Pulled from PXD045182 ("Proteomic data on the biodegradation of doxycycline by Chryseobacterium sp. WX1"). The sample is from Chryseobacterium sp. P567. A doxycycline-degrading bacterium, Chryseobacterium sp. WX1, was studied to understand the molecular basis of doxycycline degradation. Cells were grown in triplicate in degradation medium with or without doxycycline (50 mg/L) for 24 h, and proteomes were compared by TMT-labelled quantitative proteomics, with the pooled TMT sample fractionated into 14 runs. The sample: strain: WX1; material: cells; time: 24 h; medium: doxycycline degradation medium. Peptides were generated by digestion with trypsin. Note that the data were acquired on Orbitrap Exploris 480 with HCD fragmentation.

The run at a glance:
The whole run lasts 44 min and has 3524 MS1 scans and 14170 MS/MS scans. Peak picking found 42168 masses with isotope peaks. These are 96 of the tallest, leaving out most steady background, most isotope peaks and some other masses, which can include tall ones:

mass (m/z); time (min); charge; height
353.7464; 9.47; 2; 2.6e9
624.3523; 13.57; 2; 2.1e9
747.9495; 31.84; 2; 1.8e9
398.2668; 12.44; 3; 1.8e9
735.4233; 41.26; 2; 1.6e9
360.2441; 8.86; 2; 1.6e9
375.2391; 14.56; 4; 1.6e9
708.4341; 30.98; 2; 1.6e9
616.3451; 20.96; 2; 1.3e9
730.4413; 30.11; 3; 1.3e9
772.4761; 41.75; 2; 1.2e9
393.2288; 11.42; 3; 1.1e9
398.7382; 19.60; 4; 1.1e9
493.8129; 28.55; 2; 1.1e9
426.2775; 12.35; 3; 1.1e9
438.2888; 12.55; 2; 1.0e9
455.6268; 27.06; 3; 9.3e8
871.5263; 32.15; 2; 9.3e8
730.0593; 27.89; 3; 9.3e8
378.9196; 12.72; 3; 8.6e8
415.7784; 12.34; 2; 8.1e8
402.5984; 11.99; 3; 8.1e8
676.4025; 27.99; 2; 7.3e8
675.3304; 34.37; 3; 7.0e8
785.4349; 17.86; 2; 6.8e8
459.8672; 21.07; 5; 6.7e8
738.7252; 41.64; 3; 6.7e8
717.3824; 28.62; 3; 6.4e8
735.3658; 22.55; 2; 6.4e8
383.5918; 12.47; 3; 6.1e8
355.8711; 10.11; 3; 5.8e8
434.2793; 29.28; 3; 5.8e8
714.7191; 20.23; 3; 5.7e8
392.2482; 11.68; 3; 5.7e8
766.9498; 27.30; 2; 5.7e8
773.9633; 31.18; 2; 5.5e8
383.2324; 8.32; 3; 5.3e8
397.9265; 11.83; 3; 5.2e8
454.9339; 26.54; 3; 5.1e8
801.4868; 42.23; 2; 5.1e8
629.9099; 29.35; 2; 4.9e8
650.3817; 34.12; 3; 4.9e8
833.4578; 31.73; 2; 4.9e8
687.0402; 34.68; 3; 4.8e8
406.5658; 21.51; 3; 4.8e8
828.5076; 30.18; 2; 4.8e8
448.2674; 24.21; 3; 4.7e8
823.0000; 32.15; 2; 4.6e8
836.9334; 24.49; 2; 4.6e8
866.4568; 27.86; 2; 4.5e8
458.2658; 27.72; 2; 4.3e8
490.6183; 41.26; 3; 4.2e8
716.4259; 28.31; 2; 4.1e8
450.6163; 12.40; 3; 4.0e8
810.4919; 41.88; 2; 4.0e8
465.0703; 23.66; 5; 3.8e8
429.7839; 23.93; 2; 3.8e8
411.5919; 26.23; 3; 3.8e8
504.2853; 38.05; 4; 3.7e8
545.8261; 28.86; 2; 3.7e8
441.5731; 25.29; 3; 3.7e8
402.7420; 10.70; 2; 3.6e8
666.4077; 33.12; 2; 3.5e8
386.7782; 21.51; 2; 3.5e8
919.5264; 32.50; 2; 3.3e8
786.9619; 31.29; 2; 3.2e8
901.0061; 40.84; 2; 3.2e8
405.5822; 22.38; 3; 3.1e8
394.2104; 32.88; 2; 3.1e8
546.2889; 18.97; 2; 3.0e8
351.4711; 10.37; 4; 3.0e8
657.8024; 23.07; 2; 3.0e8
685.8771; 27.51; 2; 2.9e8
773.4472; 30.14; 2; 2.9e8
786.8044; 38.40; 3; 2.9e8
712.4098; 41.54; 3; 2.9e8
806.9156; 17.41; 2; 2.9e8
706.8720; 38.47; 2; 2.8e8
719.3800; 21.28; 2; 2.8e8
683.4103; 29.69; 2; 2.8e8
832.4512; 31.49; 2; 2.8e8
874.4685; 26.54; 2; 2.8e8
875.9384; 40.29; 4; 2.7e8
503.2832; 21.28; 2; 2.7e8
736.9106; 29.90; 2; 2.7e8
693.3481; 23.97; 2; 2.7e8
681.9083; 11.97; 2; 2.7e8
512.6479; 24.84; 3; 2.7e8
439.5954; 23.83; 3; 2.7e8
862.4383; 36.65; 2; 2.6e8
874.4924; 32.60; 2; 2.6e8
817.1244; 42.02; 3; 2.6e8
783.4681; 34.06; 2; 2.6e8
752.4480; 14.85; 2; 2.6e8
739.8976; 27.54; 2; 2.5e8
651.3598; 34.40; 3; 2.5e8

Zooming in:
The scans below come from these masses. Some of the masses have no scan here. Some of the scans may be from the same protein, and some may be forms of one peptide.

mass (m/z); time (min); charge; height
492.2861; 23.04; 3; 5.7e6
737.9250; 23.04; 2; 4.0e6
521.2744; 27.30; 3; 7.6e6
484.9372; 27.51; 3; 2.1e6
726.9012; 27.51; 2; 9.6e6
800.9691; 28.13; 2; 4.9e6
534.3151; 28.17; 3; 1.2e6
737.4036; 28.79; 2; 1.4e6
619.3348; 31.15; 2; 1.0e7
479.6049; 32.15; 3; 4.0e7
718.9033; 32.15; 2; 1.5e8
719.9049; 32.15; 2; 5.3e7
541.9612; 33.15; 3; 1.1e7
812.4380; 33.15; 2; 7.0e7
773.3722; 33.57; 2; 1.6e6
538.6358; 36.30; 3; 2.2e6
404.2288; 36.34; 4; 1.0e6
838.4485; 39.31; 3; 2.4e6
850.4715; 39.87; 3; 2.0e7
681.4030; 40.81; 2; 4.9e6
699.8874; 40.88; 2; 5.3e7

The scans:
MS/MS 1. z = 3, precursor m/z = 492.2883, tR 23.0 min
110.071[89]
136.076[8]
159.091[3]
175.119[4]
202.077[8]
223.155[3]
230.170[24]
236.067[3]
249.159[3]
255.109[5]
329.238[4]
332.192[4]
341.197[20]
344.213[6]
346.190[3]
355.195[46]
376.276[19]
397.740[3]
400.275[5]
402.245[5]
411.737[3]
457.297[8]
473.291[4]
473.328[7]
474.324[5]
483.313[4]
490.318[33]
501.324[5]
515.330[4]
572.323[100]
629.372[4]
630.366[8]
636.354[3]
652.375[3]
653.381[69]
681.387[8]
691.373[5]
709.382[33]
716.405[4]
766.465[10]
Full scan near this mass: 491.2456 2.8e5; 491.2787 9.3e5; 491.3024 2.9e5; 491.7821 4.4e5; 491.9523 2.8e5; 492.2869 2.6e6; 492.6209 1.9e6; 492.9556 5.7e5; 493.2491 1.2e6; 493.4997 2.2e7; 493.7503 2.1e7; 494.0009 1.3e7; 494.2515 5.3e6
Top hit: (tmt)-NLDHIYNK(tmt) [90%]
From: M28 family peptidase (EU348_17655, A0A411DRA9, Chryseobacterium indologenes)
Peak assignments: H immonium (110.071) | Y immonium (136.076) | intact tag (230.170) | b(1)+ (344.213) | b(4)-H2O++ (346.190) | b(4)++ (355.195) | y(1)+ (376.276) | b(5)++ (411.737) | b(2)+ (457.297) | y(2)-NH3+ (473.291) | y(2)+ (490.318) | b(3)+ (572.323) | y(3)-NH3+ (636.354) | y(3)+ (653.381) | a(4)+ (681.387) | b(4)-H2O+ (691.373) | b(4)+ (709.382) | y(4)+ (766.465)

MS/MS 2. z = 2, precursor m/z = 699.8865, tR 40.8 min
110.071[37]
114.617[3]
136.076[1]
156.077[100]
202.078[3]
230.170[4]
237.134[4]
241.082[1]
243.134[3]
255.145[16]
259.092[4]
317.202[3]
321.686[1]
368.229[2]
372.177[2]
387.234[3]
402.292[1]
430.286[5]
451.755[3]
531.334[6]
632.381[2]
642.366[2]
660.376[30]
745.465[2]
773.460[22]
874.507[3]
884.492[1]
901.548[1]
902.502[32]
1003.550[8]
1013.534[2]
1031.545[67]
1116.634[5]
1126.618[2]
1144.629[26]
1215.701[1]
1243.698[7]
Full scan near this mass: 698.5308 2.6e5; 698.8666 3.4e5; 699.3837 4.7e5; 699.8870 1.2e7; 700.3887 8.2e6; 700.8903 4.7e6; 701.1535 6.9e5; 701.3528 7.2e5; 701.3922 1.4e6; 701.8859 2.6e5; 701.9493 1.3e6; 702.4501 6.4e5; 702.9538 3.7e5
Top hit: (tmt)-SLTELEELVH [99%]
From: DNA-directed RNA polymerase subunit alpha (rpoA, A0A411DNM4, Chryseobacterium indologenes)
Peak assignments: H immonium (110.071) | y(1)+ (156.077) | intact tag (230.170) | y(2)-H2O+ (237.134) | int. EE-H2O (241.082) | int. EL (243.134) | y(2)+ (255.145) | int. EE (259.092) | b(1)+ (317.202) | y(3)+ (368.229) | int. ELE (372.177) | a(2)+ (402.292) | b(2)+ (430.286) | b(3)+ (531.334) | a(4)+ (632.381) | b(4)-H2O+ (642.366) | b(4)+ (660.376) | a(5)+ (745.465) | b(5)+ (773.460) | a(6)+ (874.507) | b(6)-H2O+ (884.492) | b(6)+ (902.502) | a(7)+ (1003.550) | b(7)-H2O+ (1013.534) | b(7)+ (1031.545) | a(8)+ (1116.634) | b(8)-H2O+ (1126.618) | b(8)+ (1144.629) | a(9)+ (1215.701) | b(9)+ (1243.698)

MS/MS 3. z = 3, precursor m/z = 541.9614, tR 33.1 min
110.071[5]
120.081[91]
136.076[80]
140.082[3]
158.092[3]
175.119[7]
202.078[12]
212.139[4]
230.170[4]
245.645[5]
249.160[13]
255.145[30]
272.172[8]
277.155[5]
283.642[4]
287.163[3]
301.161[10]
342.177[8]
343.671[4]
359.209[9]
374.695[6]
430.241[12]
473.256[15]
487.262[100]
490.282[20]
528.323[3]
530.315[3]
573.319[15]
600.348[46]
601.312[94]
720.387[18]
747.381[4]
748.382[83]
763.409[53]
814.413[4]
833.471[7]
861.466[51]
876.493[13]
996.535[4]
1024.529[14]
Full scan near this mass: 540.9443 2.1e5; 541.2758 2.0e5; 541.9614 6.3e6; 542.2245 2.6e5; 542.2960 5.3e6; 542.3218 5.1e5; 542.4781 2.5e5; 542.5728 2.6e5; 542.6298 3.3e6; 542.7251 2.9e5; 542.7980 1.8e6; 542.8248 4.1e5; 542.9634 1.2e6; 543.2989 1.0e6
Top hit: (tmt)-ENQFLYLGASPR [99%]
From: MoxR family ATPase (EU348_11940, A0A411DNA2, Chryseobacterium indologenes)
Peak assignments: F immonium (120.081) | Y immonium (136.076) | y(1)-NH3+ (158.092) | y(1)+ (175.119) | intact tag (230.170) | int. LY-CO (249.160) | y(2)-NH3+ (255.145) | y(2)+ (272.172) | int. LY (277.155) | y(3)-NH3+ (342.177) | b(1)+ (359.209) | y(4)+ (430.241) | b(2)+ (473.256) | y(5)+ (487.262) | a(3)+ (573.319) | y(6)+ (600.348) | b(3)+ (601.312) | a(4)+ (720.387) | b(4)+ (748.382) | y(7)+ (763.409) | a(5)+ (833.471) | b(5)+ (861.466) | y(8)+ (876.493) | a(6)+ (996.535) | b(6)+ (1024.529)

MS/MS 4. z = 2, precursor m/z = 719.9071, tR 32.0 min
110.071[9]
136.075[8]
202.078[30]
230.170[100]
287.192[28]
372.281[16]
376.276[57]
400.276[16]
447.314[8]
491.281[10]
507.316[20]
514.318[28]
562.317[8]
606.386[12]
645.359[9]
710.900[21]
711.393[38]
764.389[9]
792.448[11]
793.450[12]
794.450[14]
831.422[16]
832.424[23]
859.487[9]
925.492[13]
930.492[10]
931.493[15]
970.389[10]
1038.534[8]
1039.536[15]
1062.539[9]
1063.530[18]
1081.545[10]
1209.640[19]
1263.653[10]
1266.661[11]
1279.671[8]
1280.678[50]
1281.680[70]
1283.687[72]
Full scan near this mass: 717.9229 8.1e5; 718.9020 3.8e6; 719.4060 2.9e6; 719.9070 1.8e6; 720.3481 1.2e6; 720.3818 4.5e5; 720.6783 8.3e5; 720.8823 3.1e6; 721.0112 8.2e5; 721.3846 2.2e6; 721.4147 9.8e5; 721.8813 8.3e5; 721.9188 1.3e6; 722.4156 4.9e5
Top hit: (tmt)-GLNMGEVMK(tmt) at M+2 [99%]
From: 50S ribosomal protein L27 (EG352_16375, A0AAD0YY96, Chryseobacterium indologenes)
Peak assignments: intact tag (230.170) | b(1)+ (287.192) | a(2)+ (372.281) | y(1)+ (376.276) | b(2)+ (400.276) | y(2)+ (507.316) | b(3)+ (514.318) | y(3)+ (606.386) | b(4)+ (645.359) | y(5)+ (792.448) | y(5)+ 13C (793.450) | y(5)+ 13C2 (794.450) | b(6)+ (831.422) | b(6)+ 13C (832.424) | b(7)+ (930.492) | b(7)+ 13C (931.493)

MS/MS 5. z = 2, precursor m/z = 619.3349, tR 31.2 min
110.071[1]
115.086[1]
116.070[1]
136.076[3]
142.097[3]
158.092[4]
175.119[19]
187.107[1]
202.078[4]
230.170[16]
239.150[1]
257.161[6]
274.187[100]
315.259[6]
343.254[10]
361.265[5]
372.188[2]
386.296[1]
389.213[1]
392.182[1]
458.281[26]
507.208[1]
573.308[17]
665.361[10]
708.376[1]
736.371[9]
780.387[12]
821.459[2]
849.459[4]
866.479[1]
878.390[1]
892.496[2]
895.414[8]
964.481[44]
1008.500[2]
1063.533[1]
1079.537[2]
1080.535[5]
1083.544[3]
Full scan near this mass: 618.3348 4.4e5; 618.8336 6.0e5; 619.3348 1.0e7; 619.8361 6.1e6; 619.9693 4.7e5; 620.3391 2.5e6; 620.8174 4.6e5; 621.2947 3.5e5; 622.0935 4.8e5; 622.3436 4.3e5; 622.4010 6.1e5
Top hit: (tmt)-LN(deam)DYLDVR [99%]
From: PorT family protein (EU348_09140, A0A411DLV0, Chryseobacterium indologenes)
Peak assignments: Y immonium (136.076) | y(1)-NH3+ (158.092) | y(1)+ (175.119) | intact tag (230.170) | y(2)-NH3+ (257.161) | y(2)+ (274.187) | a(1)+ (315.259) | b(1)+ (343.254) | y(3)-NH3+ (372.188) | y(3)+ (389.213) | int. DYL (392.182) | b(2)+ (458.281) | int. N(deam)DYL (507.208) | b(3)+ (573.308) | y(5)+ (665.361) | a(4)+ (708.376) | b(4)+ (736.371) | y(6)+ (780.387) | a(5)+ (821.459) | b(5)+ (849.459) | y(7)-NH3+ (878.390) | y(7)+ (895.414) | b(6)+ (964.481)

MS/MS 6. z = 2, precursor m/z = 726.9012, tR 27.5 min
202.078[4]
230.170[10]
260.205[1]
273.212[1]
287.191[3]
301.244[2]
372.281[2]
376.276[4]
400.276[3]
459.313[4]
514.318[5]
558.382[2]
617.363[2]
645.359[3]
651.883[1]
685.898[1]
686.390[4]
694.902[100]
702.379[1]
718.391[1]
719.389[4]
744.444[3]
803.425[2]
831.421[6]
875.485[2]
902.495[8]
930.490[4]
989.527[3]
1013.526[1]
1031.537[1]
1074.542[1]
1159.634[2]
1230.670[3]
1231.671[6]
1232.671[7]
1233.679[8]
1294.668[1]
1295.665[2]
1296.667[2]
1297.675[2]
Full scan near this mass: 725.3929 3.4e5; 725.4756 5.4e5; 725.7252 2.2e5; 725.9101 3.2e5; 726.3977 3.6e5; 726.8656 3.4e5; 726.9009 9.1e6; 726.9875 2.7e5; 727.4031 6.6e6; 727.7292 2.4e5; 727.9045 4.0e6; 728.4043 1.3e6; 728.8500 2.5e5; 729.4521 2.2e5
Top hit: (tmt)-GLNMGEVM(ox)K(tmt) [90%]
From: 50S ribosomal protein L27 (EG352_16375, A0AAD0YY96, Chryseobacterium indologenes)
Peak assignments: intact tag (230.170) | b(1)+ (287.191) | a(2)+ (372.281) | y(1)+ (376.276) | b(2)+ (400.276) | y(2)-CH4SO+ (459.313) | b(3)+ (514.318) | y(3)-CH4SO+ (558.382) | a(4)+ (617.363) | b(4)+ (645.359) | prec-CH4SO++ (694.902) | b(5)+ (702.379) | prec-NH3++ (718.391) | y(5)-CH4SO+ (744.444) | a(6)+ (803.425) | b(6)+ (831.421) | y(6)-CH4SO+ (875.485) | a(7)+ (902.495) | b(7)+ (930.490) | y(7)-CH4SO+ (989.527) | b(8)-CH4SO+ (1013.526)

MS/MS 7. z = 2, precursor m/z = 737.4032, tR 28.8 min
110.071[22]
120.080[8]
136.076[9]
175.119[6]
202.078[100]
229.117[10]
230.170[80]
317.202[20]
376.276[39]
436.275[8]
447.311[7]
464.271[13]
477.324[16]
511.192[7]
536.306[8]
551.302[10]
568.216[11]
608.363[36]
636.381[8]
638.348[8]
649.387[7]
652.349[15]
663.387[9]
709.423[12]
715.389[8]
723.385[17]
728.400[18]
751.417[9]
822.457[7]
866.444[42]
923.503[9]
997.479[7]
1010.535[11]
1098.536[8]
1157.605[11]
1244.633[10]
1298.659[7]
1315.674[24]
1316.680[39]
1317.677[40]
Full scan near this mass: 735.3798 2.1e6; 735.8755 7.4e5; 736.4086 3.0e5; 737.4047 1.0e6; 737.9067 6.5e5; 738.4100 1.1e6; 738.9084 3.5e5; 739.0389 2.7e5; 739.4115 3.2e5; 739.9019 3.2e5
Top hit: (tmt)-SFSTVDMTK(tmt) [99%]
From: M28 family peptidase (EU348_17655, A0A411DRA9, Chryseobacterium indologenes)
Peak assignments: F immonium (120.080) | intact tag (230.170) | b(1)+ (317.202) | y(1)+ (376.276) | a(2)+ (436.275) | b(2)+ (464.271) | y(2)+ (477.324) | b(3)+ (551.302) | y(3)+ (608.363) | b(4)+ (652.349) | y(4)+ (723.385) | prec-H2O++ (728.400) | b(5)+ (751.417) | y(5)+ (822.457) | b(6)+ (866.444) | y(6)+ (923.503) | b(7)+ (997.479) | y(7)+ (1010.535) | b(8)+ (1098.536) | y(8)+ (1157.605)

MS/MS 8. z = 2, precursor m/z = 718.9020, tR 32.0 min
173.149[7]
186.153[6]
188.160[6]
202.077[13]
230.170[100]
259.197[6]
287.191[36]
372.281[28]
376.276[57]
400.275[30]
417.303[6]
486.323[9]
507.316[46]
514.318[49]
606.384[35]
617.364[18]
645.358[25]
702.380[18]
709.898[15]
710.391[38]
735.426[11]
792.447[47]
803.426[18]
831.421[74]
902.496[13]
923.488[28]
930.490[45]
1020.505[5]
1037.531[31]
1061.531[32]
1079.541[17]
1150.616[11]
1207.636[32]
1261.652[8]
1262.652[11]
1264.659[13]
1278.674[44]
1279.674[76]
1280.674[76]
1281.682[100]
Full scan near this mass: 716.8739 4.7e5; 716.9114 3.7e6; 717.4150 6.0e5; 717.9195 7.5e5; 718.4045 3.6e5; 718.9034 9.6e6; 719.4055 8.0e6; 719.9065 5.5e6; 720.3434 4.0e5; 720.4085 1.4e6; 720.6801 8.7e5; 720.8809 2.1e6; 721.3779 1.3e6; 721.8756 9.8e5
Against scan 6, the neutral mass is about 16.00 Da lighter. Recurring here: that scan's b(1)+, b(2)+, b(3)+, b(4)+, b(5)+, b(6)+, b(7)+ and y(1)+.
Top hit: (tmt)-GLNMGEVMK(tmt) [99%]
From: 50S ribosomal protein L27 (EG352_16375, A0AAD0YY96, Chryseobacterium indologenes)
Peak assignments: intact tag (230.170) | a(1)+ (259.197) | b(1)+ (287.191) | a(2)+ (372.281) | y(1)+ (376.276) | b(2)+ (400.275) | a(3)+ (486.323) | y(2)+ (507.316) | b(3)+ (514.318) | y(3)+ (606.384) | a(4)+ (617.364) | b(4)+ (645.358) | b(5)+ (702.380) | prec-H2O++ (709.898) | prec-NH3++ (710.391) | y(4)+ (735.426) | y(5)+ (792.447) | a(6)+ (803.426) | b(6)+ (831.421) | a(7)+ (902.496) | y(6)+ (923.488) | b(7)+ (930.490) | y(7)-NH3+ (1020.505) | y(7)+ (1037.531) | b(8)+ (1061.531) | y(8)+ (1150.616)

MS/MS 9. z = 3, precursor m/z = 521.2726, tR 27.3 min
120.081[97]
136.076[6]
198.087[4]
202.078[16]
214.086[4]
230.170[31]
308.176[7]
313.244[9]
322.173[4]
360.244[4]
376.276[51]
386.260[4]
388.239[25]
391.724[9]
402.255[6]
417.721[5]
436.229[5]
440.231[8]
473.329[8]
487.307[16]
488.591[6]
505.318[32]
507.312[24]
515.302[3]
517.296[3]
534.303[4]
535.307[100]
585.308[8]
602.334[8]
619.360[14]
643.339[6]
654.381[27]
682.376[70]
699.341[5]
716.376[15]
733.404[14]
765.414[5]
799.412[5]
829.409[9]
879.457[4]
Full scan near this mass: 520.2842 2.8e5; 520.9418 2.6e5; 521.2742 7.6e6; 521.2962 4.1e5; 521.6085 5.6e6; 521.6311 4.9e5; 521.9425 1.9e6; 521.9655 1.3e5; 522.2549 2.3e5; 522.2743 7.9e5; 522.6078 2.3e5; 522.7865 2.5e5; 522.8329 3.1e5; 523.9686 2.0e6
Top hit: (tmt)-GTFFM(ox)NNEK(tmt) [99%]
From: PorT family protein (EU348_09140, A0A411DLV0, Chryseobacterium indologenes)
Peak assignments: F immonium (120.081) | intact tag (230.170) | a(2)+ (360.244) | y(1)+ (376.276) | b(2)+ (388.239) | y(2)-H2O+ (487.307) | y(2)+ (505.318) | a(3)+ (507.312) | b(3)-H2O+ (517.296) | b(3)+ (535.307) | y(3)-NH3+ (602.334) | y(3)+ (619.360) | a(4)+ (654.381) | b(4)+ (682.376) | y(4)-NH3+ (716.376) | y(4)+ (733.404) | b(5)-CH4SO+ (765.414) | b(5)+ (829.409) | b(6)-CH4SO+ (879.457)

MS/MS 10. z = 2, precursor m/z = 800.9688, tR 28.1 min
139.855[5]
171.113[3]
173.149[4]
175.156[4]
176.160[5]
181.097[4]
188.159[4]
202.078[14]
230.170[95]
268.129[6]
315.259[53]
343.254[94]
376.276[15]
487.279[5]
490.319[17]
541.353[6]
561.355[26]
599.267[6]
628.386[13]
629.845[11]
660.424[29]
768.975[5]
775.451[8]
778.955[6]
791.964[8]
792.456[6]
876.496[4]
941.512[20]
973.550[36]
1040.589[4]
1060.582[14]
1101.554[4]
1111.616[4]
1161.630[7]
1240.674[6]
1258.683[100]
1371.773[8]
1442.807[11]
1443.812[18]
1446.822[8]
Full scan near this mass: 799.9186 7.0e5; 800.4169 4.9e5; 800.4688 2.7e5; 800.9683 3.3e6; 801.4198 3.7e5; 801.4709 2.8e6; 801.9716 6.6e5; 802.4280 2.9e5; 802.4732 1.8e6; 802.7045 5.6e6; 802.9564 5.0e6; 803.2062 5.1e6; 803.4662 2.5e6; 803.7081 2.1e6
Top hit: (tmt)-LPTSPTDVANK(tmt) [99%]
From: T9SS type A sorting domain-containing protein (EU348_06225, A0A411DKB0, Chryseobacterium indologenes)
Peak assignments: int. VA (171.113) | intact tag (230.170) | a(1)+ (315.259) | b(1)+ (343.254) | y(1)+ (376.276) | y(7)++ (487.279) | y(2)+ (490.319) | b(3)+ (541.353) | y(3)+ (561.355) | int. PTSPTD (599.267) | b(4)+ (628.386) | y(10)++ (629.845) | y(4)+ (660.424) | y(5)+ (775.451) | prec-H2O++ (791.964) | prec-NH3++ (792.456) | y(6)+ (876.496) | b(7)+ (941.512) | y(7)+ (973.550) | b(8)+ (1040.589) | y(8)+ (1060.582) | b(9)+ (1111.616) | y(9)+ (1161.630) | y(10)-H2O+ (1240.674) | y(10)+ (1258.683)

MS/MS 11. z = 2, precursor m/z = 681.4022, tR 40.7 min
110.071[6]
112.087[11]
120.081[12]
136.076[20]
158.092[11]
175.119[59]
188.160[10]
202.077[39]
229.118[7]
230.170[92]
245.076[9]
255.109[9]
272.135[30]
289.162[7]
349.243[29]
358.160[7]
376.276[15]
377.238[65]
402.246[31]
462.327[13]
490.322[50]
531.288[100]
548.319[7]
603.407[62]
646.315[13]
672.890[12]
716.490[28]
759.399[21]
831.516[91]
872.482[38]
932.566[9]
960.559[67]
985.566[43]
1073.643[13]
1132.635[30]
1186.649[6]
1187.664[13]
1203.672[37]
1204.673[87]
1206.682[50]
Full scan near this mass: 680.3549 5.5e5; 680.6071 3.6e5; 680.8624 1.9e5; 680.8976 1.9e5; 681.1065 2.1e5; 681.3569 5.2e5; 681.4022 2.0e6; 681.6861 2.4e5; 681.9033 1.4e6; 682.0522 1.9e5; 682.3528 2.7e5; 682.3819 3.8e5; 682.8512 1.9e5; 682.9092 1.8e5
Top hit: (tmt)-FILIDEINR [99%]
From: MoxR family ATPase (EU348_11940, A0A411DNA2, Chryseobacterium indologenes)
Peak assignments: R-NH3 immonium (112.087) | F immonium (120.081) | y(1)-NH3+ (158.092) | y(1)+ (175.119) | int. ID (229.118) | intact tag (230.170) | int. DE (245.076) | y(2)-NH3+ (272.135) | y(2)+ (289.162) | a(1)+ (349.243) | int. IDE (358.160) | b(1)+ (377.238) | y(3)+ (402.246) | a(2)+ (462.327) | b(2)+ (490.322) | y(4)+ (531.288) | b(3)+ (603.407) | y(5)+ (646.315) | prec-NH3++ (672.890) | b(4)+ (716.490) | y(6)+ (759.399) | b(5)+ (831.516) | y(7)+ (872.482) | a(6)+ (932.566) | b(6)+ (960.559) | y(8)+ (985.566) | b(7)+ (1073.643)

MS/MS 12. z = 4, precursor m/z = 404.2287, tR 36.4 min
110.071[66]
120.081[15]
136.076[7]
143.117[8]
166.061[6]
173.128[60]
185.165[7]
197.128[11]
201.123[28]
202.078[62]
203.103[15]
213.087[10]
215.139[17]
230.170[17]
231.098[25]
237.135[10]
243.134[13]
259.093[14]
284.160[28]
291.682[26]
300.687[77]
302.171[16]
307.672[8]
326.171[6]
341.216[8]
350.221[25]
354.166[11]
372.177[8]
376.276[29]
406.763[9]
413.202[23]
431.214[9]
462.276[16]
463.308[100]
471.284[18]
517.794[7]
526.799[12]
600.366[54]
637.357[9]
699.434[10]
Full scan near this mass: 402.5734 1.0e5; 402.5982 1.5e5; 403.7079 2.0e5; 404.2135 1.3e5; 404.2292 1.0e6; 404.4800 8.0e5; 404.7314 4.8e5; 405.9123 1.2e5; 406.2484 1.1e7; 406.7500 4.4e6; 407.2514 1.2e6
Top hit: SLTELEELVHSK(tmt) [99%]
From: DNA-directed RNA polymerase subunit alpha (rpoA, A0A411DNM4, Chryseobacterium indologenes)
Peak assignments: H immonium (110.071) | a(2)+ (173.128) | int. LT-H2O (197.128) | b(2)+ (201.123) | int. TE-CO (203.103) | int. TE-H2O (213.087) | int. LT (215.139) | intact tag (230.170) | int. TE (231.098) | int. VH (237.135) | int. EL (243.134) | int. EE (259.093) | b(3)-H2O+ (284.160) | y(3)-H2O++ (291.682) | y(3)++ (300.687) | b(3)+ (302.171) | y(4)-H2O++ (341.216) | y(4)++ (350.221) | int. ELE-H2O (354.166) | int. ELE (372.177) | y(1)+ (376.276) | y(5)++ (406.763) | b(4)-H2O+ (413.202) | b(4)+ (431.214) | y(6)-H2O++ (462.276) | y(2)+ (463.308) | y(6)++ (471.284) | y(7)-H2O++ (526.799) | y(3)+ (600.366) | y(4)+ (699.434)

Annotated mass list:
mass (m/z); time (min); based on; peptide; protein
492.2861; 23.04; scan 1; (tmt)-NLDHIYNK(tmt); M28 family peptidase (A0A411DRA9)
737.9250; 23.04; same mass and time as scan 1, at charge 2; (tmt)-NLDHIYNK(tmt); M28 family peptidase (A0A411DRA9)
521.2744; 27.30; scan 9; (tmt)-GTFFM(ox)NNEK(tmt); PorT family protein (A0A411DLV0)
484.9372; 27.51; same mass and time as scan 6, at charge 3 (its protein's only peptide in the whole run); (tmt)-GLNMGEVM(ox)K(tmt); 50S ribosomal protein L27 (A0AAD0YY96) (rests on one peptide)
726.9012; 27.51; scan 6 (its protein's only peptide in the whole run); (tmt)-GLNMGEVM(ox)K(tmt); 50S ribosomal protein L27 (A0AAD0YY96) (rests on one peptide)
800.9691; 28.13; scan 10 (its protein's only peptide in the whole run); (tmt)-LPTSPTDVANK(tmt); T9SS type A sorting domain-containing protein (A0A411DKB0) (rests on one peptide)
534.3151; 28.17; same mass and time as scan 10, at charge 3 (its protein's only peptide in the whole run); (tmt)-LPTSPTDVANK(tmt); T9SS type A sorting domain-containing protein (A0A411DKB0) (rests on one peptide)
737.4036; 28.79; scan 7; (tmt)-SFSTVDMTK(tmt); M28 family peptidase (A0A411DRA9)
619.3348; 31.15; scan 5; (tmt)-LN(deam)DYLDVR; PorT family protein (A0A411DLV0)
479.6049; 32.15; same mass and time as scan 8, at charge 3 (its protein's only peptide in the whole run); (tmt)-GLNMGEVMK(tmt); 50S ribosomal protein L27 (A0AAD0YY96) (rests on one peptide)
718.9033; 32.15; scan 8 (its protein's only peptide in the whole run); (tmt)-GLNMGEVMK(tmt); 50S ribosomal protein L27 (A0AAD0YY96) (rests on one peptide)
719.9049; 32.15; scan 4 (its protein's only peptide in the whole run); (tmt)-GLNMGEVMK(tmt) at M+2; 50S ribosomal protein L27 (A0AAD0YY96) (rests on one peptide)
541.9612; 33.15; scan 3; (tmt)-ENQFLYLGASPR; MoxR family ATPase (A0A411DNA2)
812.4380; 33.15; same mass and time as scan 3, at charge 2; (tmt)-ENQFLYLGASPR; MoxR family ATPase (A0A411DNA2)
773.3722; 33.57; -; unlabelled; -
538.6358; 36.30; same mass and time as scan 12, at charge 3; SLTELEELVHSK(tmt); rpoA
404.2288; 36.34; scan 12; SLTELEELVHSK(tmt); rpoA
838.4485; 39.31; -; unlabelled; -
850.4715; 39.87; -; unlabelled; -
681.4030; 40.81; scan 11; (tmt)-FILIDEINR; MoxR family ATPase (A0A411DNA2)
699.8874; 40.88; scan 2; (tmt)-SLTELEELVH; rpoA

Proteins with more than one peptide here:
- Scans 1 and 7: 2 peptides of M28 family peptidase (EU348_17655, A0A411DRA9, Chryseobacterium indologenes). These scans cover residues 170-177 and 250-258 of its 306 residues.
- Scans 2 and 12: 2 peptides of DNA-directed RNA polymerase subunit alpha (rpoA, A0A411DNM4, Chryseobacterium indologenes). These scans cover residues 303-314 of its 331 residues.
- Scans 3 and 11: 2 peptides of MoxR family ATPase (EU348_11940, A0A411DNA2, Chryseobacterium indologenes). These scans cover residues 131-139 and 266-277 of its 343 residues.
- Scans 5 and 9: 2 peptides of PorT family protein (EU348_09140, A0A411DLV0, Chryseobacterium indologenes). These scans cover residues 89-96 and 222-230 of its 260 residues.